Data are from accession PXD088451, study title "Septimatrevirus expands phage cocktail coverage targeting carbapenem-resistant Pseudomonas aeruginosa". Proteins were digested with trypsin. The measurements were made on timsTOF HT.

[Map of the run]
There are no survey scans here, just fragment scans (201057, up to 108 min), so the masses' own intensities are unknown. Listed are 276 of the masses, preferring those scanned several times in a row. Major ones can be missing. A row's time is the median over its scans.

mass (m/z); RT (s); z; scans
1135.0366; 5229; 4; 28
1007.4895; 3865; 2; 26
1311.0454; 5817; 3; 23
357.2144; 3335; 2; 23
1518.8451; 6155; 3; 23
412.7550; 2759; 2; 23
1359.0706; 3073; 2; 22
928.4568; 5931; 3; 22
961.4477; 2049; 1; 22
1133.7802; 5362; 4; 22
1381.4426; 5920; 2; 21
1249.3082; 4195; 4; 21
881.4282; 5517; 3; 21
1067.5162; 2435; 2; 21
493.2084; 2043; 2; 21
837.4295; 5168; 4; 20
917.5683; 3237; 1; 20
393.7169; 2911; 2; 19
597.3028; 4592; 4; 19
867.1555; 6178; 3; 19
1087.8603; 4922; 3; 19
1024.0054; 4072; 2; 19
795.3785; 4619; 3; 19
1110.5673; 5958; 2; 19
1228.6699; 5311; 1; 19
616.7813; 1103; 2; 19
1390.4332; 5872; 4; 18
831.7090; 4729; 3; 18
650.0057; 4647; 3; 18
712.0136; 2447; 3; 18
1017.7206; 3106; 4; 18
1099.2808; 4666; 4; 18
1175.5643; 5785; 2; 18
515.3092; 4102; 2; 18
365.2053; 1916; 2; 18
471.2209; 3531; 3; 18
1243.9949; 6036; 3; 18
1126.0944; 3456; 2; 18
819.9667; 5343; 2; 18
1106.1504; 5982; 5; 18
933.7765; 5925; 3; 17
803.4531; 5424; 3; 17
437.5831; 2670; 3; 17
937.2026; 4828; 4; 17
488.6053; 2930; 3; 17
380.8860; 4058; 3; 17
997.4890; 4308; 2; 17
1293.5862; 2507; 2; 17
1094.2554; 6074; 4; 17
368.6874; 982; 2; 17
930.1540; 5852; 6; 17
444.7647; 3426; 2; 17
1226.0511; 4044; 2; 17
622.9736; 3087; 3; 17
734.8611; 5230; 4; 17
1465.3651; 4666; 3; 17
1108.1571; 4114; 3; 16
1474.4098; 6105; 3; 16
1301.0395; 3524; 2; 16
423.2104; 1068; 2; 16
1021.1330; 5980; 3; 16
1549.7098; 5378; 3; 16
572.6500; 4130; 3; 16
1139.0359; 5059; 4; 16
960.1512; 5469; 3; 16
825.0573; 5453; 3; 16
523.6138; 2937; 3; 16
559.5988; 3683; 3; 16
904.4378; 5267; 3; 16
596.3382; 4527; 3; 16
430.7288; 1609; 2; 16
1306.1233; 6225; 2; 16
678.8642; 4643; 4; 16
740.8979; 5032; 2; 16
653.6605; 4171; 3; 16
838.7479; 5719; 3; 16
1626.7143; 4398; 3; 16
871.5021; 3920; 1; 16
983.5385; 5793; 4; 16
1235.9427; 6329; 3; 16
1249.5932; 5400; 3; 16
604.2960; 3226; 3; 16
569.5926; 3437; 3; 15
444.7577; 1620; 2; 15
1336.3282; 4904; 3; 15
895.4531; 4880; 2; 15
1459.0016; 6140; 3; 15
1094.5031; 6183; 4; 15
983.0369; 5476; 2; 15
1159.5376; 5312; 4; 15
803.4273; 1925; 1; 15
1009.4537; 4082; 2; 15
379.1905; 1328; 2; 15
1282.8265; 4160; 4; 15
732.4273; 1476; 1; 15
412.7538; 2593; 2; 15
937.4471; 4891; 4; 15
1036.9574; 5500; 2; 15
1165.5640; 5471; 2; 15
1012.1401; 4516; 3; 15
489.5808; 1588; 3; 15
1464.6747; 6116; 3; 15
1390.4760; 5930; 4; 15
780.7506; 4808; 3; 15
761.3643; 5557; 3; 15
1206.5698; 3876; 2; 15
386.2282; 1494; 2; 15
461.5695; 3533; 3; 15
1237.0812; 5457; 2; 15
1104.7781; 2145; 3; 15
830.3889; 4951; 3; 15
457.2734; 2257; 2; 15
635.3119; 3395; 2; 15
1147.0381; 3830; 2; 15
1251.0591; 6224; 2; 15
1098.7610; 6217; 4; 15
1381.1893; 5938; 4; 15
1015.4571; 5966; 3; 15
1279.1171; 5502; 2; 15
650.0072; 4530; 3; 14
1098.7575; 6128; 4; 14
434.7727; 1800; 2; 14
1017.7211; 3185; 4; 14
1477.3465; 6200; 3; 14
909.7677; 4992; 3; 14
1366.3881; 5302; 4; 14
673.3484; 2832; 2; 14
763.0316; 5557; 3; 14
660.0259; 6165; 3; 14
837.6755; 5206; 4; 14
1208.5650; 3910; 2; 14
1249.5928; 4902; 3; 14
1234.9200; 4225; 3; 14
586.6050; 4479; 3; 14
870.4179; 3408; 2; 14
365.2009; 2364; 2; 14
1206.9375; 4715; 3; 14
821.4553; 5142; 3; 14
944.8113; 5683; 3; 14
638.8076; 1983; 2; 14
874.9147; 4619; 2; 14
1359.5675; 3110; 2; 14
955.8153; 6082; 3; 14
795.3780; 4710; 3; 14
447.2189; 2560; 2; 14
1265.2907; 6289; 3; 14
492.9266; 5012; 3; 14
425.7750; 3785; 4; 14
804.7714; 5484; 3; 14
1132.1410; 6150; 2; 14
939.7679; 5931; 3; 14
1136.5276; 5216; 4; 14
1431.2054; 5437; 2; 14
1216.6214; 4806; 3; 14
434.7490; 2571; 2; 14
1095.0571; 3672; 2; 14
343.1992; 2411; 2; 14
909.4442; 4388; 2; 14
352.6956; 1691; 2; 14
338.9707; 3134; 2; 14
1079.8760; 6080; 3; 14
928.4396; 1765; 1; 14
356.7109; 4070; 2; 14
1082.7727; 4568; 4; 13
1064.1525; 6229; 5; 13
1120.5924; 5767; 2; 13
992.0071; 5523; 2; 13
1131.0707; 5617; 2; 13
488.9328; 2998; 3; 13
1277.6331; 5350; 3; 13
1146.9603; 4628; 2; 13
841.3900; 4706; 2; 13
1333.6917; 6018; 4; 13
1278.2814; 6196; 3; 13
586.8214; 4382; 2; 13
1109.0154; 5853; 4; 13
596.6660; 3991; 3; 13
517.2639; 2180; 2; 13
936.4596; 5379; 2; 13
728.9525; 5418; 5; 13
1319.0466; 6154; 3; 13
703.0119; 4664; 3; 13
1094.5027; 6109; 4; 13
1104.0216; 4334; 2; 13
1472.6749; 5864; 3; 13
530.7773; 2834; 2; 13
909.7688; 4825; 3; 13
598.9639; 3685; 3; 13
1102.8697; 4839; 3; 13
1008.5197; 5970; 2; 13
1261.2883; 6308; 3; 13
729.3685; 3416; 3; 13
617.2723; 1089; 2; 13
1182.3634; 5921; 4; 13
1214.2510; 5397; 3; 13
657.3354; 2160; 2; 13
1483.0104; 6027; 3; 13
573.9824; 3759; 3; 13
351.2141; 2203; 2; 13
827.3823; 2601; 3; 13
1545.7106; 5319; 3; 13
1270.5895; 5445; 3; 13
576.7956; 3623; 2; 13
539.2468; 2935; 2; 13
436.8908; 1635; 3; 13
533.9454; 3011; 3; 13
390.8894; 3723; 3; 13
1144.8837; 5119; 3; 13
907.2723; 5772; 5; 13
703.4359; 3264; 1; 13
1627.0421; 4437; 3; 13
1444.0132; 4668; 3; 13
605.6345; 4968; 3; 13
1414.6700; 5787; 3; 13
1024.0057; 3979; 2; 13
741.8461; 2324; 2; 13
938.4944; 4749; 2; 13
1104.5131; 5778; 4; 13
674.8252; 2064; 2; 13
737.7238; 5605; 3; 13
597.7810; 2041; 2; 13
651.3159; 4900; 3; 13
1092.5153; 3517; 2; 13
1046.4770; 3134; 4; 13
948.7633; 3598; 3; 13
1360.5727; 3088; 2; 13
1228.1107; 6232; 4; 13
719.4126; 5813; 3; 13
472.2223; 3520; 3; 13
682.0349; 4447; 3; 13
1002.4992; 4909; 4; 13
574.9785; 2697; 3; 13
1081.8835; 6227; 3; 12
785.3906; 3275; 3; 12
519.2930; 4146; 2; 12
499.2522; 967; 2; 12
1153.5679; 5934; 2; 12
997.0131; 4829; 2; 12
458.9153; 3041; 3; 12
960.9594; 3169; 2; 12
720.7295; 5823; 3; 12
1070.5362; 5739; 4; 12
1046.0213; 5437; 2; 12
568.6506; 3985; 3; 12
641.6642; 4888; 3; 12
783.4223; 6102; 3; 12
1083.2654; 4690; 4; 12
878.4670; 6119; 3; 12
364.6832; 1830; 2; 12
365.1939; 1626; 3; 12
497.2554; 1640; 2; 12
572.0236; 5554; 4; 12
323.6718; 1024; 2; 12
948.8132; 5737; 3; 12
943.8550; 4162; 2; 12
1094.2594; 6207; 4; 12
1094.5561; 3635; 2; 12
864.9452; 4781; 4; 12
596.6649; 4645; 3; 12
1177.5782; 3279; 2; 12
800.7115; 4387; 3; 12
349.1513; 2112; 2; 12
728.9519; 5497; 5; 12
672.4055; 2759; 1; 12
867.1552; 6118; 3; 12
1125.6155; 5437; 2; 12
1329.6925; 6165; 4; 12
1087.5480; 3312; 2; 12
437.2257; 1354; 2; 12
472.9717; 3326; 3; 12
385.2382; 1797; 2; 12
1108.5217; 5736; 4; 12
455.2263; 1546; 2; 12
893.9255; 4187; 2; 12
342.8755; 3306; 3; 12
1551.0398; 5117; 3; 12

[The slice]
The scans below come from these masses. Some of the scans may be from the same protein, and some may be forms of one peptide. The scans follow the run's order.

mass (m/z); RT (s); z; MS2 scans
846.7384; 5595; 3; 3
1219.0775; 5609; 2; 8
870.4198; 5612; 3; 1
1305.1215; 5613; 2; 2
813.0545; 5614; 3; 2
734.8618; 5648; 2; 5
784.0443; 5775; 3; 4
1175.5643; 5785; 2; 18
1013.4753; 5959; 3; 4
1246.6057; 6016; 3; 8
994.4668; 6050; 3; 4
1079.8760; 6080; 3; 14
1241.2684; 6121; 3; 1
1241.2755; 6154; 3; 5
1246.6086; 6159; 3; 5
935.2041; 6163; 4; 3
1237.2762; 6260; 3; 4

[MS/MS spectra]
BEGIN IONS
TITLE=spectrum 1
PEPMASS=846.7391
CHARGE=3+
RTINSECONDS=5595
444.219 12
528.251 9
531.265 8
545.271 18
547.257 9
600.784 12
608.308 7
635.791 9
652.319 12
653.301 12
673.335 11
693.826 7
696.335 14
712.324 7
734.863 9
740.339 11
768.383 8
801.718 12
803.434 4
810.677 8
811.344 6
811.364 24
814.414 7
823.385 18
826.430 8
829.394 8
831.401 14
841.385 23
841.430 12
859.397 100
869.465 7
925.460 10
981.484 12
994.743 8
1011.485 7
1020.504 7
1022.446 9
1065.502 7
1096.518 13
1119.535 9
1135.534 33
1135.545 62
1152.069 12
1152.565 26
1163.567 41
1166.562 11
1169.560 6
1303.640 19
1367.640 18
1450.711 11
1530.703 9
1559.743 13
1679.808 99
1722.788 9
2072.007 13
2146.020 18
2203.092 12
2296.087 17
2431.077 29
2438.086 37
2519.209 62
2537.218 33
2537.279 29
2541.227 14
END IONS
Candidates: {"TYGFLNDPNLPAFQTPPSQGWST": "good"}
Source protein: Capsid and scaffold protein (A0A6M4B771, Pseudomonas phage Epa15)
Peaks accounted for: 859.397 = y(8)+, 696.335 = b(6)+, 811.364 = b(7)+, 1135.545 = b(10)+, 1303.640 = b(12)+, 1450.711 = b(13)+, 1679.808 = b(15)+, 2146.020 = b(20)+, 841.385 = y(8)-H2O+, 545.271 = internal-PAFQT, 653.301 = internal-PPSQGW

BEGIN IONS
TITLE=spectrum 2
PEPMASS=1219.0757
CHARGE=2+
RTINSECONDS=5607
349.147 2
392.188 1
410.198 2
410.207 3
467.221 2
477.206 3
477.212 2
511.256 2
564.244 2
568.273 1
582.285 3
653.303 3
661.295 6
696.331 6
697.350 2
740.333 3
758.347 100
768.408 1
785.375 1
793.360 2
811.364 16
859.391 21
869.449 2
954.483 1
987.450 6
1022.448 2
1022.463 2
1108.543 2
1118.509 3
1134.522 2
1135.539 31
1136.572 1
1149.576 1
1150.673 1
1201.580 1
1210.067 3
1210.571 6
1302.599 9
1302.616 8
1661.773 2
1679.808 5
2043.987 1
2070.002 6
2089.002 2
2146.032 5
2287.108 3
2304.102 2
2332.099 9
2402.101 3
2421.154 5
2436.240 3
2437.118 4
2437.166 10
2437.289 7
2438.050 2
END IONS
Against scan 1, this peptide measures about 101.06 Da lighter. The peaks in common include that scan's b(6)+, b(7)+, b(10)+, b(15)+ and b(20)+. Moved by the same mass: that scan's y(8)+ to 758.347 (y(7)+ here).
Candidates: {"TYGFLNDPNLPAFQTPPSQGWS": "firm"}
Source protein: Capsid and scaffold protein (A0A6M4B771, Pseudomonas phage Epa15)
Peaks accounted for: 349.147 = y(3)+, 477.212 = y(4)+, 564.244 = y(5)+, 661.295 = y(6)+, 758.347 = y(7)+, 859.391 = y(8)+, 987.450 = y(9)+, 1134.522 = y(10)+, 1302.616 = y(12)+, 582.285 = b(5)+, 696.331 = b(6)+, 811.364 = b(7)+, 1022.463 = b(9)+, 1135.539 = b(10)+, 1679.808 = b(15)+, 2089.002 = b(19)+, 2146.032 = b(20)+, 2332.099 = b(21)+, 740.333 = y(7)-H2O+, 793.360 = b(7)-H2O+, 1118.509 = b(10)-NH3+, 1661.773 = b(15)-H2O+, 2304.102 = a(21)+, 1210.067 = parent-H2O++, 1210.571 = parent-NH3++, 653.303 = internal-PPSQGW

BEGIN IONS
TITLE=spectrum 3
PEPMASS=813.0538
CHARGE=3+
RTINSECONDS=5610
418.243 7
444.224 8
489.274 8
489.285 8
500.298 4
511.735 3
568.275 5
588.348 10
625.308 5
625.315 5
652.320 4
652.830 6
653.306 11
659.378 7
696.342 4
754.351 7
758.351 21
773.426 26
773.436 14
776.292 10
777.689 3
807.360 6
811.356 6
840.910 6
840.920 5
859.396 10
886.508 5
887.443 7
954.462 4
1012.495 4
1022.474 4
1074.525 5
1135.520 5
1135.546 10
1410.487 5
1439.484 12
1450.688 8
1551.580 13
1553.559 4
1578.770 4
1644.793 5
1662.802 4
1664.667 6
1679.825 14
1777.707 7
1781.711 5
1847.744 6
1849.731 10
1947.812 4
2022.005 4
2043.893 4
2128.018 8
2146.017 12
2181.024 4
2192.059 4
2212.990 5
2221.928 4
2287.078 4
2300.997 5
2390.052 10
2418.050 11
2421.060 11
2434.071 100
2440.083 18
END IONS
Same neutral mass as scan 2, in a different charge state and at about the same time. Shared peaks include that scan's b(6)+, b(7)+, b(9)+, b(10)+, b(15)+, b(20)+, y(7)+ and y(8)+.
Candidates: {"TYGFLNDPNLPAFQTPPSQGWS": "good"}
Source protein: Capsid and scaffold protein (A0A6M4B771, Pseudomonas phage Epa15)
Peaks accounted for: 758.351 = y(7)+, 859.396 = y(8)+, 696.342 = b(6)+, 811.356 = b(7)+, 1022.474 = b(9)+, 1135.546 = b(10)+, 1450.688 = b(13)+, 1578.770 = b(14)+, 1679.825 = b(15)+, 2146.017 = b(20)+, 1662.802 = b(15)-NH3+, 2128.018 = b(20)-H2O+

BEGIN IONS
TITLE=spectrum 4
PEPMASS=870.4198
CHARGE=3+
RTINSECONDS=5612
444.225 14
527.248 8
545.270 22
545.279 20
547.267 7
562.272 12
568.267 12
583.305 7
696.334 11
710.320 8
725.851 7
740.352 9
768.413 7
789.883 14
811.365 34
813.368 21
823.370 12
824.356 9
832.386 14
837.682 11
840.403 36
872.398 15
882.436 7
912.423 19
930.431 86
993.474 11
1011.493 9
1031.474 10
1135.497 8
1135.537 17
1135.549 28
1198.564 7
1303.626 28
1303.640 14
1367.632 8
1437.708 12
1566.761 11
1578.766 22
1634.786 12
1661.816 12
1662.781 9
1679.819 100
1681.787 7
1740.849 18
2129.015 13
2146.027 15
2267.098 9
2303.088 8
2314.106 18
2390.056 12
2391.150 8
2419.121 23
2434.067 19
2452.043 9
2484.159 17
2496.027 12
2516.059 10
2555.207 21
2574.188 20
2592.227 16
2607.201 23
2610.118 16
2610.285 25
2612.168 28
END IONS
Against scan 1, the neutral mass is about 71.04 Da heavier. Shared peaks include that scan's b(6)+, b(7)+, b(10)+, b(12)+, b(15)+ and b(20)+. Moved by the same mass: that scan's y(8)+ to 930.431 (y(9)+ here).
Candidates: {"TYGFLNDPNLPAFQTPPSQGWSTA": "good"}
Source protein: Capsid and scaffold protein (A0A6M4B771, Pseudomonas phage Epa15)
Peaks accounted for: 930.431 = y(9)+, 1031.474 = y(10)+, 696.334 = b(6)+, 811.365 = b(7)+, 1135.537 = b(10)+, 1303.626 = b(12)+, 1578.766 = b(14)+, 1679.819 = b(15)+, 2146.027 = b(20)+, 2419.121 = b(22)+, 912.423 = y(9)-H2O+, 1661.816 = b(15)-H2O+, 1662.781 = b(15)-NH3+, 2129.015 = b(20)-NH3+, 2314.106 = b(21)-H2O+, 2391.150 = a(22)+, 444.225 = internal-PAFQ, 545.270 = internal-PAFQT

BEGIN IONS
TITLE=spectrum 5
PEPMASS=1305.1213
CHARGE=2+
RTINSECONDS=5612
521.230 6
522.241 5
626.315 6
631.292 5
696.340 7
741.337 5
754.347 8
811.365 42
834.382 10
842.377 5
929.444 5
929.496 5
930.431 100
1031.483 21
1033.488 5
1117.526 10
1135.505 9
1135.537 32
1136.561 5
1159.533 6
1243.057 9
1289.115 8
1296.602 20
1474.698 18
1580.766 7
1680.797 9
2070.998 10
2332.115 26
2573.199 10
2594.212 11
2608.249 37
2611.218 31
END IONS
The same neutral mass as scan 4, at another charge and at about the same time. Shared peaks include scan 4's b(6)+, b(7)+, b(10)+, y(9)+ and y(10)+.
Candidates: {"TYGFLNDPNLPAFQTPPSQGWSTA": "good"}
Source protein: Capsid and scaffold protein (A0A6M4B771, Pseudomonas phage Epa15)
Peaks accounted for: 521.230 = y(5)+, 930.431 = y(9)+, 1031.483 = y(10)+, 1159.533 = y(11)+, 1474.698 = y(14)+, 696.340 = b(6)+, 811.365 = b(7)+, 1135.537 = b(10)+, 2332.115 = b(21)+, 631.292 = y(6)-H2O+, 1117.526 = b(10)-H2O+, 2070.998 = b(19)-H2O+, 1296.602 = parent-NH3++

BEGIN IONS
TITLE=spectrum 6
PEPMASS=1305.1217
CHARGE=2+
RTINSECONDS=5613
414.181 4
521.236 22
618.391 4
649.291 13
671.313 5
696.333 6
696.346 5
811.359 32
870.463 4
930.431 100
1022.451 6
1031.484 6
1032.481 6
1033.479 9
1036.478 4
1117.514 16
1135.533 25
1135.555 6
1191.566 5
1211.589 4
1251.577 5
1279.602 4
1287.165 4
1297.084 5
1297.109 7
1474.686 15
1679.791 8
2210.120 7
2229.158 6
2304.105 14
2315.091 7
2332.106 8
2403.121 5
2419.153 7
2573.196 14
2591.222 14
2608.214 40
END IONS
Same precursor as scan 5 and at about the same time. Shared peaks include scan 5's b(6)+, b(7)+, b(10)+, b(21)+, y(5)+, y(9)+, y(10)+ and y(14)+.
Candidates: {"TYGFLNDPNLPAFQTPPSQGWSTA": "good"}
Source protein: Capsid and scaffold protein (A0A6M4B771, Pseudomonas phage Epa15)
Peaks accounted for: 521.236 = y(5)+, 649.291 = y(6)+, 930.431 = y(9)+, 1031.484 = y(10)+, 1474.686 = y(14)+, 696.333 = b(6)+, 811.359 = b(7)+, 1022.451 = b(9)+, 1135.533 = b(10)+, 1679.791 = b(15)+, 2332.106 = b(21)+, 2419.153 = b(22)+, 1117.514 = b(10)-H2O+, 2315.091 = b(21)-NH3+, 2304.105 = a(21)+, 1032.481 = y(10)+ 13C

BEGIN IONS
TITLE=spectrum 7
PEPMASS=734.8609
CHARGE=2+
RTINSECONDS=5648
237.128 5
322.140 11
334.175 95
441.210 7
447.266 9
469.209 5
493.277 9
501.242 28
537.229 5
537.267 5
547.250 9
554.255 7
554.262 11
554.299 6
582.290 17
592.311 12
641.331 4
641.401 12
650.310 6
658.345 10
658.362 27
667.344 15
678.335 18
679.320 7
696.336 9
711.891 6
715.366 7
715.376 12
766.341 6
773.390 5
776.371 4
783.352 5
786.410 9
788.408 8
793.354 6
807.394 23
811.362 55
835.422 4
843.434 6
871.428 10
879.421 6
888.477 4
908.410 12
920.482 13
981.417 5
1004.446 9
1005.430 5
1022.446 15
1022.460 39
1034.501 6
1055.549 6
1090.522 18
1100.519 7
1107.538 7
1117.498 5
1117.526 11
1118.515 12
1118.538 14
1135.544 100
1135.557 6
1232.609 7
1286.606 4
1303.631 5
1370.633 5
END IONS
Against scan 2, the neutral mass is about 968.43 Da lighter. Shared peaks include scan 2's b(5)+, b(6)+, b(7)+, b(9)+ and b(10)+.
Candidates: {"TYGFLNDPNLPAF": "firm"}
Source protein: Capsid and scaffold protein (A0A6M4B771, Pseudomonas phage Epa15)
Peaks accounted for: 237.128 = y(2)+, 334.175 = y(3)+, 447.266 = y(4)+, 658.362 = y(6)+, 773.390 = y(7)+, 322.140 = b(3)+, 469.209 = b(4)+, 582.290 = b(5)+, 696.336 = b(6)+, 811.362 = b(7)+, 908.410 = b(8)+, 1022.460 = b(9)+, 1135.544 = b(10)+, 1232.609 = b(11)+, 1303.631 = b(12)+, 641.331 = y(6)-NH3+, 678.335 = b(6)-H2O+, 679.320 = b(6)-NH3+, 793.354 = b(7)-H2O+, 1004.446 = b(9)-H2O+, 1005.430 = b(9)-NH3+, 1117.526 = b(10)-H2O+, 1118.515 = b(10)-NH3+, 1286.606 = b(12)-NH3+, 554.299 = a(5)+, 493.277 = internal-PNLPA, 1118.538 = b(10)-H2O+ 13C

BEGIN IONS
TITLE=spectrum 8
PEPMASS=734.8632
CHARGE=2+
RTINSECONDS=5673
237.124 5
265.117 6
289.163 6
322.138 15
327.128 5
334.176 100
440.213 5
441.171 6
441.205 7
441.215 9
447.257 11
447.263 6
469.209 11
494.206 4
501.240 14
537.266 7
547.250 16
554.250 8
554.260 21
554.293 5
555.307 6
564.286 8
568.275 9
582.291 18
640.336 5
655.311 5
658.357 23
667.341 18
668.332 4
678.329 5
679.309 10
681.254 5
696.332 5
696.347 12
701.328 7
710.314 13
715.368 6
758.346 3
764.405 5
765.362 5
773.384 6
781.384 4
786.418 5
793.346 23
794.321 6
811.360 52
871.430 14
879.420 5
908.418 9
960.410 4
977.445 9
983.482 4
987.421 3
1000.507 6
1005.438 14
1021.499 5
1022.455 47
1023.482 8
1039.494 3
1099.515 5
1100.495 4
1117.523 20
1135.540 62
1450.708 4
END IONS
Same precursor as scan 7 and at about the same time. Recurring here: scan 7's b(8)+, b(9)+, b(10)+, y(2)+, y(3)+, y(4)+, y(6)+ and y(7)+.
Candidates: {"TYGFLNDPNLPAF": "firm"}
Source protein: Capsid and scaffold protein (A0A6M4B771, Pseudomonas phage Epa15)
Peaks accounted for: 237.124 = y(2)+, 334.176 = y(3)+, 447.257 = y(4)+, 658.357 = y(6)+, 773.384 = y(7)+, 1000.507 = y(9)+, 265.117 = b(2)+, 322.138 = b(3)+, 469.209 = b(4)+, 582.291 = b(5)+, 696.332 = b(6)+, 811.360 = b(7)+, 908.418 = b(8)+, 1022.455 = b(9)+, 1135.540 = b(10)+, 983.482 = y(9)-NH3+, 564.286 = b(5)-H2O+, 678.329 = b(6)-H2O+, 679.309 = b(6)-NH3+, 793.346 = b(7)-H2O+, 794.321 = b(7)-NH3+, 1005.438 = b(9)-NH3+, 1117.523 = b(10)-H2O+, 441.215 = a(4)+, 554.293 = a(5)+, 327.128 = internal-NDP, 440.213 = internal-LNDP, 441.171 = internal-NDPN

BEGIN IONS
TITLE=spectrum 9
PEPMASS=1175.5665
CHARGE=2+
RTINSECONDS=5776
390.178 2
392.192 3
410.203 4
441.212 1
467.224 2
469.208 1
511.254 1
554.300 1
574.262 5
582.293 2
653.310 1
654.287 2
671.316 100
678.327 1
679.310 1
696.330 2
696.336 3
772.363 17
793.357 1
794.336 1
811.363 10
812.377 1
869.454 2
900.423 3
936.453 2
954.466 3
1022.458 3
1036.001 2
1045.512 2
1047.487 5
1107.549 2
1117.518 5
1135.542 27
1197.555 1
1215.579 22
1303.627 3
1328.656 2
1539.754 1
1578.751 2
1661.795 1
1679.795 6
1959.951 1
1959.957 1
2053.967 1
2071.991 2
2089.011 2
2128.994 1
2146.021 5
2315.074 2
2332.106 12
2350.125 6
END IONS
Relative to scan 2, the neutral mass is about 87.02 Da lighter. Recurring here: that scan's b(5)+, b(6)+, b(7)+, b(9)+, b(10)+, b(15)+, b(19)+ and b(20)+. Moved by the same mass: scan 2's y(6)+ to 574.262 (y(5)+ here), y(7)+ to 671.316 (y(6)+ here), y(8)+ to 772.363 (y(7)+ here), y(9)+ to 900.423 (y(8)+ here), y(10)+ to 1047.487 (y(9)+ here).
Candidates: {"TYGFLNDPNLPAFQTPPSQGW": "firm"}
Source protein: Capsid and scaffold protein (A0A6M4B771, Pseudomonas phage Epa15)
Peaks accounted for: 390.178 = y(3)+, 574.262 = y(5)+, 671.316 = y(6)+, 772.363 = y(7)+, 900.423 = y(8)+, 1047.487 = y(9)+, 1215.579 = y(11)+, 1328.656 = y(12)+, 1539.754 = y(14)+, 469.208 = b(4)+, 582.293 = b(5)+, 696.336 = b(6)+, 811.363 = b(7)+, 1022.458 = b(9)+, 1135.542 = b(10)+, 1303.627 = b(12)+, 1578.751 = b(14)+, 1679.795 = b(15)+, 2089.011 = b(19)+, 2146.021 = b(20)+, 653.310 = y(6)-H2O+, 654.287 = y(6)-NH3+, 678.327 = b(6)-H2O+, 679.310 = b(6)-NH3+, 793.357 = b(7)-H2O+, 794.336 = b(7)-NH3+, 1661.795 = b(15)-H2O+, 2071.991 = b(19)-NH3+, 2128.994 = b(20)-NH3+, 441.212 = a(4)+, 554.300 = a(5)+, 1107.549 = a(10)+, 2350.125 = parent+, 410.203 = internal-PPSQ, 467.224 = internal-PPSQG

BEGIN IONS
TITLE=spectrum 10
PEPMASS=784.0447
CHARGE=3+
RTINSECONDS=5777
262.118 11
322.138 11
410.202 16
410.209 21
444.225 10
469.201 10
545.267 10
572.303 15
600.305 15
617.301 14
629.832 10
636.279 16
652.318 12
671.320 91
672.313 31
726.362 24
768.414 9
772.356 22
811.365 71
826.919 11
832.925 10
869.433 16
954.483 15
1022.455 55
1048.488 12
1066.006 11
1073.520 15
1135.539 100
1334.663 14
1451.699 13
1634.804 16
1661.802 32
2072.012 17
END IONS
Same neutral mass as scan 9, in a different charge state and at about the same time. Recurring here: that scan's b(4)+, b(7)+, b(9)+, b(10)+, y(6)+ and y(7)+.
Candidates: {"TYGFLNDPNLPAFQTPPSQGW": "good"}
Source protein: Capsid and scaffold protein (A0A6M4B771, Pseudomonas phage Epa15)
Peaks accounted for: 262.118 = y(2)+, 671.320 = y(6)+, 772.356 = y(7)+, 322.138 = b(3)+, 469.201 = b(4)+, 811.365 = b(7)+, 1022.455 = b(9)+, 1135.539 = b(10)+, 1661.802 = b(15)-H2O+, 2072.012 = b(19)-NH3+, 410.202 = internal-PPSQ, 444.225 = internal-PAFQ, 545.267 = internal-PAFQT

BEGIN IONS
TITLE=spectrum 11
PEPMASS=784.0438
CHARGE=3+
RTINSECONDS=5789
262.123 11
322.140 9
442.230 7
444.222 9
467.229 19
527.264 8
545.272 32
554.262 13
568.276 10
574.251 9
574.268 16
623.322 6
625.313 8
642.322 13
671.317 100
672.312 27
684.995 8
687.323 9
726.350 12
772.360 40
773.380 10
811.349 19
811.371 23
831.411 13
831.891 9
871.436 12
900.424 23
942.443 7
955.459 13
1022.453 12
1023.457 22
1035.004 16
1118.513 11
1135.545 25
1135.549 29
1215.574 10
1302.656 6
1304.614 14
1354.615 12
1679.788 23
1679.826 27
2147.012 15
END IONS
The same precursor as scan 10 and at about the same time. The peaks in common include that scan's b(3)+, b(7)+, b(9)+, b(10)+, y(2)+, y(6)+ and y(7)+.
Candidates: {"TYGFLNDPNLPAFQTPPSQGW": "firm"}
Source protein: Capsid and scaffold protein (A0A6M4B771, Pseudomonas phage Epa15)
Peaks accounted for: 262.123 = y(2)+, 574.268 = y(5)+, 671.317 = y(6)+, 772.360 = y(7)+, 900.424 = y(8)+, 1118.513 = y(10)+, 1215.574 = y(11)+, 322.140 = b(3)+, 811.371 = b(7)+, 1022.453 = b(9)+, 1135.545 = b(10)+, 1679.788 = b(15)+, 444.222 = internal-PAFQ, 467.229 = internal-PPSQG, 545.272 = internal-PAFQT, 642.322 = internal-PAFQTP

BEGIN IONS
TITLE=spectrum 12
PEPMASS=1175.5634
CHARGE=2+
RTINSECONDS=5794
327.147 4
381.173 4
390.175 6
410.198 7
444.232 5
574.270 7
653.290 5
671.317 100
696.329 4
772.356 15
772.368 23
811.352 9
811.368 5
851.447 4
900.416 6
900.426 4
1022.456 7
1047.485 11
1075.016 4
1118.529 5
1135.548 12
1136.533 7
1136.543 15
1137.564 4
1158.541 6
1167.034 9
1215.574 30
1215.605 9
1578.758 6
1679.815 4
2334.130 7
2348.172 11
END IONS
The same neutral mass as scan 10, at another charge and at about the same time. The peaks in common include scan 10's b(7)+, b(9)+, b(10)+, y(6)+ and y(7)+.
Candidates: {"TYGFLNDPNLPAFQTPPSQGW": "firm"}
Source protein: Capsid and scaffold protein (A0A6M4B771, Pseudomonas phage Epa15)
Peaks accounted for: 390.175 = y(3)+, 574.270 = y(5)+, 671.317 = y(6)+, 772.368 = y(7)+, 900.416 = y(8)+, 1047.485 = y(9)+, 1118.529 = y(10)+, 1215.574 = y(11)+, 696.329 = b(6)+, 811.368 = b(7)+, 1022.456 = b(9)+, 1135.548 = b(10)+, 1578.758 = b(14)+, 1679.815 = b(15)+, 1167.034 = parent-NH3++, 1136.543 = b(10)+ 13C

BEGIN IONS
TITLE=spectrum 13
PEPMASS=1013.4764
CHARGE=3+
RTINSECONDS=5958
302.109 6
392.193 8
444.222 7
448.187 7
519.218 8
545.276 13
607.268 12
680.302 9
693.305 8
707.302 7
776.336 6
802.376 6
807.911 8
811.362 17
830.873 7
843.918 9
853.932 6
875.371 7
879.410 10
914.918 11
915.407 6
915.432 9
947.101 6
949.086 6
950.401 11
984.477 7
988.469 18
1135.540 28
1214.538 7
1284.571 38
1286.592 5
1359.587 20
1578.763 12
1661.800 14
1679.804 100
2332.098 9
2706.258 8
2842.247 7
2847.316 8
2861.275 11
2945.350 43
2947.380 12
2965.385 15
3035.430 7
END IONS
Relative to scan 4, this peptide measures about 429.17 Da heavier. Shared peaks include that scan's b(7)+, b(10)+, b(14)+ and b(15)+. Moved by the same mass: scan 4's y(9)+ to 1359.587 (y(13)+ here).
Candidates: {"TYGFLNDPNLPAFQTPPSQGWSTADWAG": "good"}
Source protein: Capsid and scaffold protein (A0A6M4B771, Pseudomonas phage Epa15)
Peaks accounted for: 448.187 = y(4)+, 519.218 = y(5)+, 707.302 = y(7)+, 950.401 = y(9)+, 1359.587 = y(13)+, 811.362 = b(7)+, 1135.540 = b(10)+, 1578.763 = b(14)+, 1679.804 = b(15)+, 2332.098 = b(21)+, 2706.258 = b(25)+, 875.371 = y(8)-H2O+, 1286.592 = b(12)-NH3+, 1661.800 = b(15)-H2O+, 2945.350 = b(27)-H2O+, 444.222 = internal-PAFQ, 545.276 = internal-PAFQT

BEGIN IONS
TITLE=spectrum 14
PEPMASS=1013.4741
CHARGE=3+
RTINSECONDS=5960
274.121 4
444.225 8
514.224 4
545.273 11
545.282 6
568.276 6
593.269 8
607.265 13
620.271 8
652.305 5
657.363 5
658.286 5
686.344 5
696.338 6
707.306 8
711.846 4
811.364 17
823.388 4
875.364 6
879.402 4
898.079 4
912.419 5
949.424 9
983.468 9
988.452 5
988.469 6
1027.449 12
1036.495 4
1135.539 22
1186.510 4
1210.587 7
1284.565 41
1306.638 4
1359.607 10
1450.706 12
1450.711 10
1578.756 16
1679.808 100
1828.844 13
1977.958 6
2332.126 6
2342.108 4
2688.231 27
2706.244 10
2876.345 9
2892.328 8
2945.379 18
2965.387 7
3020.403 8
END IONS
The same precursor as scan 13 and at about the same time. Recurring here: scan 13's b(7)+, b(10)+, b(14)+, b(15)+, b(21)+, b(25)+, y(7)+ and y(13)+.
Candidates: {"TYGFLNDPNLPAFQTPPSQGWSTADWAG": "good"}
Source protein: Capsid and scaffold protein (A0A6M4B771, Pseudomonas phage Epa15)
Peaks accounted for: 620.271 = y(6)+, 707.306 = y(7)+, 1359.607 = y(13)+, 696.338 = b(6)+, 811.364 = b(7)+, 1135.539 = b(10)+, 1450.706 = b(13)+, 1578.756 = b(14)+, 1679.808 = b(15)+, 2332.126 = b(21)+, 2706.244 = b(25)+, 2892.328 = b(26)+, 875.364 = y(8)-H2O+, 2688.231 = b(25)-H2O+, 2945.379 = b(27)-H2O+, 274.121 = internal-WS, 444.225 = internal-PAFQ, 545.273 = internal-PAFQT

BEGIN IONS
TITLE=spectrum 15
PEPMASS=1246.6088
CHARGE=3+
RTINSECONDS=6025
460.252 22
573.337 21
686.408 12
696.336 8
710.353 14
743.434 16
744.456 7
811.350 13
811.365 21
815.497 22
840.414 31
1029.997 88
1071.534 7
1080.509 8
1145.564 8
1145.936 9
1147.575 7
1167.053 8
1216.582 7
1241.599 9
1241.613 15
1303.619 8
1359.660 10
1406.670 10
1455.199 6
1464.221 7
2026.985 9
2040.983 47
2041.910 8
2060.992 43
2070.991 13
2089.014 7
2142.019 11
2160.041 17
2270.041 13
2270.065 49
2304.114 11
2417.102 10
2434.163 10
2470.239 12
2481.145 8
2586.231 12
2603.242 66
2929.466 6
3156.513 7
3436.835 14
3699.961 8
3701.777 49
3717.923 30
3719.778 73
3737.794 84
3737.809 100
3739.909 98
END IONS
Candidates: {"TYGFLNDPNLPAFQTPPSQGWSTADW(+31.99)AGIIGDIR": "speculative"}
Source protein: Capsid and scaffold protein (A0A6M4B771, Pseudomonas phage Epa15), if the peptide is right
Peaks accounted for: 460.252 = y(4)+, 573.337 = y(5)+, 686.408 = y(6)+, 743.434 = y(7)+, 1147.575 = y(10)+, 1406.670 = y(13)+, 1029.997 = y(19)++, 2160.041 = y(20)+, 1080.509 = y(20)++, 2603.242 = y(24)+, 1464.221 = y(27)++, 3156.513 = y(29)+, 696.336 = b(6)+, 811.365 = b(7)+, 1303.619 = b(12)+, 2089.014 = b(19)+, 2040.983 = y(19)-H2O+, 2142.019 = y(20)-H2O+, 1071.534 = y(20)-H2O++, 2270.065 = y(21)-H2O+, 2586.231 = y(24)-NH3+, 1455.199 = y(27)-H2O++, 2070.991 = b(19)-H2O+, 3737.794 = parent+

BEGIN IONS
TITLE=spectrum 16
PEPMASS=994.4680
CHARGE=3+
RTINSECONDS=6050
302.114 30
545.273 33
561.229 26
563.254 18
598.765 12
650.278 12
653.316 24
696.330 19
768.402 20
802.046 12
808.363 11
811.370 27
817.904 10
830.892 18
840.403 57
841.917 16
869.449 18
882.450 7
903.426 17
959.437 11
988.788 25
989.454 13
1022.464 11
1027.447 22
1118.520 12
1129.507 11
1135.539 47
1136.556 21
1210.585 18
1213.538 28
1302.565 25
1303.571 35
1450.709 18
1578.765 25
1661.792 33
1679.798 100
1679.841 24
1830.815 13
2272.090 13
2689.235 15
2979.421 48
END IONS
Compared with scan 14, this peptide measures about 57.02 Da lighter. The peaks in common include that scan's b(6)+, b(7)+, b(10)+, b(13)+, b(14)+ and b(15)+. Shifted by that mass: that scan's y(6)+ to 563.254 (y(5)+ here), y(7)+ to 650.278 (y(6)+ here), y(13)+ to 1302.565 (y(12)+ here).
Candidates: {"TYGFLNDPNLPAFQTPPSQGWSTADWA": "good"}
Source protein: Capsid and scaffold protein (A0A6M4B771, Pseudomonas phage Epa15)
Peaks accounted for: 563.254 = y(5)+, 650.278 = y(6)+, 1302.565 = y(12)+, 696.330 = b(6)+, 811.370 = b(7)+, 1022.464 = b(9)+, 1135.539 = b(10)+, 1450.709 = b(13)+, 1578.765 = b(14)+, 1679.798 = b(15)+, 1118.520 = b(10)-NH3+, 1661.792 = b(15)-H2O+, 2689.235 = b(25)-NH3+, 988.788 = parent-NH3+++, 302.114 = internal-DW, 545.273 = internal-PAFQT, 1303.571 = y(12)+ 13C

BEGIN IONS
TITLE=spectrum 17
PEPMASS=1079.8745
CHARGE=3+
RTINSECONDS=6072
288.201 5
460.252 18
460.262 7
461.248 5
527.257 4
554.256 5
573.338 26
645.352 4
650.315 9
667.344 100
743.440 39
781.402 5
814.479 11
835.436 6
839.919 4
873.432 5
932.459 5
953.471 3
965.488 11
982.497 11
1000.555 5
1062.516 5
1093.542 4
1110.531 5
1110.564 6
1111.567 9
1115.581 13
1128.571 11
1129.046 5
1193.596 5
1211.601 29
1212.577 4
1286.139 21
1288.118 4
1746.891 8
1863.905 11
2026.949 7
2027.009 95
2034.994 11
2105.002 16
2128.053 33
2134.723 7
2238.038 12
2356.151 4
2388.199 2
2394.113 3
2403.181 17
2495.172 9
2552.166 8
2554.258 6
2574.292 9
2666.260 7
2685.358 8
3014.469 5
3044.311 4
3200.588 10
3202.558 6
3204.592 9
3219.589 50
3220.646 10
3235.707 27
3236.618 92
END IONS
Candidates: {"LNDPNLPAFQTPPSQGWSTADWAGIIGDIR": "firm"}
Source protein: Capsid and scaffold protein (A0A6M4B771, Pseudomonas phage Epa15)
Peaks accounted for: 288.201 = y(2)+, 460.252 = y(4)+, 573.338 = y(5)+, 743.440 = y(7)+, 814.479 = y(8)+, 1000.555 = y(9)+, 1115.581 = y(10)+, 873.432 = y(16)++, 965.488 = y(18)++, 2027.009 = y(19)+, 2128.053 = y(20)+, 1128.571 = y(21)++, 2403.181 = y(22)+, 1286.139 = y(24)++, 554.256 = b(5)+, 667.344 = b(6)+, 835.436 = b(8)+, 982.497 = b(9)+, 1110.564 = b(10)+, 1211.601 = b(11)+, 1863.905 = b(17)+, 2238.038 = b(21)+, 2495.172 = b(23)+, 2552.166 = b(24)+, 2554.258 = y(24)-NH3+, 650.315 = b(6)-NH3+, 1093.542 = b(10)-NH3+, 1193.596 = b(11)-H2O+, 2034.994 = b(19)-NH3+, 2105.002 = b(20)-H2O+

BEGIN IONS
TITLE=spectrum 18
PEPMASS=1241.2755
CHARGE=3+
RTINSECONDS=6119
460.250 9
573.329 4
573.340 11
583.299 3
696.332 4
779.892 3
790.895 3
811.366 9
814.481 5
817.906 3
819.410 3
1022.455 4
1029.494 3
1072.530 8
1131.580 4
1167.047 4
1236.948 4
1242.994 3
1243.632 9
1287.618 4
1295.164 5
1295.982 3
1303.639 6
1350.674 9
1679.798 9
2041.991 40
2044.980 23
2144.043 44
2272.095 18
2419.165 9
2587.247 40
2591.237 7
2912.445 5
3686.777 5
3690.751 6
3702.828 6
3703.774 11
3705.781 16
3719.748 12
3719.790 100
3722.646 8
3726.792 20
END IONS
Candidates: {"TYGFLNDPNLPAFQTPPSQGWSTADW(+15.99)AGIIGDIR": "speculative"}
Source protein: Capsid and scaffold protein (A0A6M4B771, Pseudomonas phage Epa15), if the peptide is right
Peaks accounted for: 460.250 = y(4)+, 573.340 = y(5)+, 814.481 = y(8)+, 1131.580 = y(10)+, 2144.043 = y(20)+, 1072.530 = y(20)++, 2272.095 = y(21)+, 2587.247 = y(24)+, 1350.674 = y(25)++, 696.332 = b(6)+, 811.366 = b(7)+, 1022.455 = b(9)+, 1303.639 = b(12)+, 1679.798 = b(15)+, 2419.165 = b(22)+, 2591.237 = b(24)+, 779.892 = y(14)-H2O++

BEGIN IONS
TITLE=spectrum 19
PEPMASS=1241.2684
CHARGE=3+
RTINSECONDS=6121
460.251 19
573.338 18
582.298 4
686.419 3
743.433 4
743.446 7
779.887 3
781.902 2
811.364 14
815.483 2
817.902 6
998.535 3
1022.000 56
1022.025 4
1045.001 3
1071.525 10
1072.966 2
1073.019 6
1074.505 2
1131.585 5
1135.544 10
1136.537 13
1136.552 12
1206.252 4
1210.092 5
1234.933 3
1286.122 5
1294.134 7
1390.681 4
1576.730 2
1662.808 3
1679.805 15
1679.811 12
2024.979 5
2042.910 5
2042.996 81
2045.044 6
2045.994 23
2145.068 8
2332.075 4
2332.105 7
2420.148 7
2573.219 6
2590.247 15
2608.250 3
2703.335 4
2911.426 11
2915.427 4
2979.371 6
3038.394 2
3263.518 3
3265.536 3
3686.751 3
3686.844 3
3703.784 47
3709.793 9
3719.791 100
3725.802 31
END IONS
Candidates: {"TYGFLNDPNLPAFQTPPSQGWSTADW(+15.99)AGIIGDIR": "tentative"}
Source protein: Capsid and scaffold protein (A0A6M4B771, Pseudomonas phage Epa15), if the peptide is right
Peaks accounted for: 460.251 = y(4)+, 573.338 = y(5)+, 686.419 = y(6)+, 743.446 = y(7)+, 1131.585 = y(10)+, 1390.681 = y(13)+, 2042.996 = y(19)+, 1022.000 = y(19)++, 1136.552 = y(21)++, 1210.092 = y(22)++, 1294.134 = y(24)++, 2911.426 = y(27)+, 582.298 = b(5)+, 811.364 = b(7)+, 1135.544 = b(10)+, 1679.805 = b(15)+, 2332.105 = b(21)+, 2979.371 = b(27)+, 998.535 = y(9)-H2O+, 779.887 = y(14)-H2O++, 2024.979 = y(19)-H2O+, 2573.219 = b(24)-H2O+, 1136.537 = b(10)+ 13C

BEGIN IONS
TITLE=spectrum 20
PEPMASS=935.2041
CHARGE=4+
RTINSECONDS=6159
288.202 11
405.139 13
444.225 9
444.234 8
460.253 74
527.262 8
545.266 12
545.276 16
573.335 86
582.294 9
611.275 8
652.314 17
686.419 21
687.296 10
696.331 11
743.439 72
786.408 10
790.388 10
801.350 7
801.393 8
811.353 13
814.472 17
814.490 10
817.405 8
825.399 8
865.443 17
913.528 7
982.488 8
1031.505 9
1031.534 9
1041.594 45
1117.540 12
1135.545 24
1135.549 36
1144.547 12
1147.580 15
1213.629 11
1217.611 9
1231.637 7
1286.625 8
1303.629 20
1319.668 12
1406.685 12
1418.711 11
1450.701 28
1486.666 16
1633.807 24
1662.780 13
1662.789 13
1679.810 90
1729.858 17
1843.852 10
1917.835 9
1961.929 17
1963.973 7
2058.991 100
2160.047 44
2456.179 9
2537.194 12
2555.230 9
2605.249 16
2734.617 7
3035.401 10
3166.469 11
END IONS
Compared with scan 17, the neutral mass is about 500.19 Da heavier. Shared peaks include that scan's y(2)+, y(4)+, y(5)+, y(7)+ and y(8)+.
Candidates: {"TYGFLNDPNLPAFQTPPSQGWSTADW(+31.99)AGIIGDIR": "good"}
Source protein: Capsid and scaffold protein (A0A6M4B771, Pseudomonas phage Epa15)
Peaks accounted for: 288.202 = y(2)+, 460.253 = y(4)+, 573.335 = y(5)+, 686.419 = y(6)+, 743.439 = y(7)+, 814.472 = y(8)+, 1147.580 = y(10)+, 1319.668 = y(12)+, 1406.685 = y(13)+, 825.399 = y(15)++, 1961.929 = y(18)+, 2058.991 = y(19)+, 2160.047 = y(20)+, 1144.547 = y(21)++, 582.294 = b(5)+, 696.331 = b(6)+, 811.353 = b(7)+, 1135.545 = b(10)+, 1303.629 = b(12)+, 1450.701 = b(13)+, 1679.810 = b(15)+, 1117.540 = b(10)-H2O+, 1286.625 = b(12)-NH3+, 1662.780 = b(15)-NH3+, 3035.401 = b(28)-NH3+, 405.139 = internal-ADW(+31.99), 444.225 = internal-PAFQ

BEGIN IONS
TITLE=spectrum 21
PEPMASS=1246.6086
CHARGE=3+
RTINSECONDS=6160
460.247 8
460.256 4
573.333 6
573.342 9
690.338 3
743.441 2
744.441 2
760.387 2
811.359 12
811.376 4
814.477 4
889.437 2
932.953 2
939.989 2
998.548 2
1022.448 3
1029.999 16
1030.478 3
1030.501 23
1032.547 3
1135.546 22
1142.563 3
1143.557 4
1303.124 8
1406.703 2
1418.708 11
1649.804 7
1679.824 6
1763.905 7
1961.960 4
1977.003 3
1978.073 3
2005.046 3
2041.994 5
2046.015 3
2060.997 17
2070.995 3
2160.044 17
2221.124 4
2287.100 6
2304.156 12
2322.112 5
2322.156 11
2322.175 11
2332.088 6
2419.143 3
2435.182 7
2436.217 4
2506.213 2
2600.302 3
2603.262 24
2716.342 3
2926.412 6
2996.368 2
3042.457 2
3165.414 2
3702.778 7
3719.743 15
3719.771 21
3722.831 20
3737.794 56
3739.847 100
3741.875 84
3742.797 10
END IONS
The same neutral mass as scan 20, in a different charge state and at about the same time. The peaks in common include that scan's b(15)+, y(4)+, y(5)+, y(7)+, y(8)+, y(13)+, y(18)+ and y(20)+.
Candidates: {"TYGFLNDPNLPAFQTPPSQGWSTADW(+31.99)AGIIGDIR": "good"}
Source protein: Capsid and scaffold protein (A0A6M4B771, Pseudomonas phage Epa15)
Peaks accounted for: 460.256 = y(4)+, 573.333 = y(5)+, 743.441 = y(7)+, 814.477 = y(8)+, 1032.547 = y(9)+, 1406.703 = y(13)+, 1649.804 = y(15)+, 889.437 = y(16)++, 932.953 = y(17)++, 1961.960 = y(18)+, 1029.999 = y(19)++, 2160.044 = y(20)+, 2435.182 = y(22)+, 2506.213 = y(23)+, 2603.262 = y(24)+, 2716.342 = y(25)+, 3042.457 = y(28)+, 811.359 = b(7)+, 1022.448 = b(9)+, 1135.546 = b(10)+, 1679.824 = b(15)+, 2332.088 = b(21)+, 2419.143 = b(22)+, 3165.414 = b(29)+, 2041.994 = y(19)-NH3+, 2070.995 = b(19)-H2O+, 3737.794 = parent+, 1030.501 = y(19)++ 13C

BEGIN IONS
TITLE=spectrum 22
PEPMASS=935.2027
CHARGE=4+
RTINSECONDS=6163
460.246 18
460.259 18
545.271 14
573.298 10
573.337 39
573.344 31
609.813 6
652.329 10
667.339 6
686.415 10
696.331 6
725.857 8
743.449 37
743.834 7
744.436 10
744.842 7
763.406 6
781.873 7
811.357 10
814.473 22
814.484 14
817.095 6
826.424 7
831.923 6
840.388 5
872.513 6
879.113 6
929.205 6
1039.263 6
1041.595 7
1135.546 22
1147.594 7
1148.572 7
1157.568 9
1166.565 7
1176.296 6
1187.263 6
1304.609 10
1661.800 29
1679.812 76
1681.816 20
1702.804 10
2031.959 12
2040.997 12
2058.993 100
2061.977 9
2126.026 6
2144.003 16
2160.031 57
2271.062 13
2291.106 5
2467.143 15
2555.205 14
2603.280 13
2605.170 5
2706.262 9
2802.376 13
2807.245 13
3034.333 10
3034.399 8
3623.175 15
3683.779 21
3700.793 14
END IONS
Candidates: {"TYGFLNDPNLPAFQTPPSQGWSTADW(+31.99)AGIIGDIR": "tentative"}
Source protein: Capsid and scaffold protein (A0A6M4B771, Pseudomonas phage Epa15), if the peptide is right
Peaks accounted for: 460.246 = y(4)+, 573.337 = y(5)+, 686.415 = y(6)+, 743.449 = y(7)+, 814.473 = y(8)+, 1147.594 = y(10)+, 609.813 = y(11)++, 2058.993 = y(19)+, 2160.031 = y(20)+, 2603.280 = y(24)+, 696.331 = b(6)+, 811.357 = b(7)+, 1135.546 = b(10)+, 1679.812 = b(15)+, 2706.262 = b(25)+, 2040.997 = y(19)-H2O+, 2271.062 = y(21)-NH3+, 1661.800 = b(15)-H2O+, 3034.333 = b(28)-H2O+, 545.271 = internal-PAFQT

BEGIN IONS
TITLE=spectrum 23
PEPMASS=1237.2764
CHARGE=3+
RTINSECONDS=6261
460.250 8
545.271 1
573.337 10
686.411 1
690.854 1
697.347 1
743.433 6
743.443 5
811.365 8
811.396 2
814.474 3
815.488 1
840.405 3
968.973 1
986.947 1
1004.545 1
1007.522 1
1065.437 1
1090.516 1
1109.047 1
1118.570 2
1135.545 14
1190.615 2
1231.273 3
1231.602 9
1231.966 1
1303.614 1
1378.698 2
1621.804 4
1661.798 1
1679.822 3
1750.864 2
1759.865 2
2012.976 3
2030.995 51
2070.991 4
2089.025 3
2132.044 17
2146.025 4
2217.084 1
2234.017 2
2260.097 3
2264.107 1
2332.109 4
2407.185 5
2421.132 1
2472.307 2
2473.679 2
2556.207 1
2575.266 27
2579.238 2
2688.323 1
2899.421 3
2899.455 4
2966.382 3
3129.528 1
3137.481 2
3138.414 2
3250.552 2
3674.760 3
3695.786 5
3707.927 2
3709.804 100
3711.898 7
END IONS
Against scan 20, this peptide measures about 27.98 Da lighter. Recurring here: that scan's b(10)+, b(12)+, b(15)+, y(4)+, y(5)+, y(6)+, y(7)+ and y(8)+. Moved by the same mass, divided by the ion's charge: that scan's y(13)+ to 1378.698, y(15)++ to 811.396, y(19)+ to 2030.995, y(20)+ to 2132.044.
Candidates: {"TYGFLNDPNLPAFQTPPSQGWSTADW(+3.99)AGIIGDIR": "good"}
Source protein: Capsid and scaffold protein (A0A6M4B771, Pseudomonas phage Epa15)
Peaks accounted for: 460.250 = y(4)+, 573.337 = y(5)+, 686.411 = y(6)+, 743.443 = y(7)+, 814.474 = y(8)+, 1004.545 = y(9)+, 1190.615 = y(11)+, 1378.698 = y(13)+, 1621.804 = y(15)+, 811.396 = y(15)++, 2030.995 = y(19)+, 2132.044 = y(20)+, 2260.097 = y(21)+, 2407.185 = y(22)+, 2575.266 = y(24)+, 2688.323 = y(25)+, 2899.421 = y(27)+, 811.365 = b(7)+, 1135.545 = b(10)+, 1303.614 = b(12)+, 1679.822 = b(15)+, 2089.025 = b(19)+, 2146.025 = b(20)+, 2332.109 = b(21)+, 3137.481 = b(29)+, 3250.552 = b(30)+, 2012.976 = y(19)-H2O+, 1661.798 = b(15)-H2O+, 1759.865 = b(16)-NH3+, 2070.991 = b(19)-H2O+, 1231.273 = parent-H2O+++, 1231.602 = parent-NH3+++, 3709.804 = parent+, 545.271 = internal-PAFQT

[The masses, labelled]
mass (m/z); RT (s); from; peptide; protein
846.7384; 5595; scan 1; TYGFLNDPNLPAFQTPPSQGWST; Capsid and scaffold protein (A0A6M4B771)
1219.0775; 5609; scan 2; TYGFLNDPNLPAFQTPPSQGWS; Capsid and scaffold protein (A0A6M4B771)
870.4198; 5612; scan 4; TYGFLNDPNLPAFQTPPSQGWSTA; Capsid and scaffold protein (A0A6M4B771)
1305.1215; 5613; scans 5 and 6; TYGFLNDPNLPAFQTPPSQGWSTA; Capsid and scaffold protein (A0A6M4B771)
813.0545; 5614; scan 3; TYGFLNDPNLPAFQTPPSQGWS; Capsid and scaffold protein (A0A6M4B771)
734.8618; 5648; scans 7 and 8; TYGFLNDPNLPAF; Capsid and scaffold protein (A0A6M4B771)
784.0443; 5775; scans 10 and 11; TYGFLNDPNLPAFQTPPSQGW; Capsid and scaffold protein (A0A6M4B771)
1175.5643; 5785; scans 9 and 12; TYGFLNDPNLPAFQTPPSQGW; Capsid and scaffold protein (A0A6M4B771)
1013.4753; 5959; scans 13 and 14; TYGFLNDPNLPAFQTPPSQGWSTADWAG; Capsid and scaffold protein (A0A6M4B771)
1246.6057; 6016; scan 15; TYGFLNDPNLPAFQTPPSQGWSTADW(+31.99)AGIIGDIR (only a guess); Capsid and scaffold protein (A0A6M4B771), if the peptide is right
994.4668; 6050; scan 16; TYGFLNDPNLPAFQTPPSQGWSTADWA; Capsid and scaffold protein (A0A6M4B771)
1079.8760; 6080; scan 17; LNDPNLPAFQTPPSQGWSTADWAGIIGDIR; Capsid and scaffold protein (A0A6M4B771)
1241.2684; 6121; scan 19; TYGFLNDPNLPAFQTPPSQGWSTADW(+15.99)AGIIGDIR (only a guess); Capsid and scaffold protein (A0A6M4B771), if the peptide is right
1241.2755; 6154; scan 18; TYGFLNDPNLPAFQTPPSQGWSTADW(+15.99)AGIIGDIR (only a guess); Capsid and scaffold protein (A0A6M4B771), if the peptide is right
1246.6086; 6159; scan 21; TYGFLNDPNLPAFQTPPSQGWSTADW(+31.99)AGIIGDIR; Capsid and scaffold protein (A0A6M4B771)
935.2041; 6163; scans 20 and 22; TYGFLNDPNLPAFQTPPSQGWSTADW(+31.99)AGIIGDIR; Capsid and scaffold protein (A0A6M4B771)
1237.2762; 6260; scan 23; TYGFLNDPNLPAFQTPPSQGWSTADW(+3.99)AGIIGDIR; Capsid and scaffold protein (A0A6M4B771)

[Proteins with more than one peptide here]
- Scans 1, 2, 3, 4, 5, 6, 7, 8, 9, 10, 11, 12, 13, 14, 16, 17, 20, 21 and 23: 9 peptides of Capsid and scaffold protein (A0A6M4B771, Pseudomonas phage Epa15). These scans cover residues 207-240 of its 382 residues. Scans 15, 18, 19 and 22 may belong here too.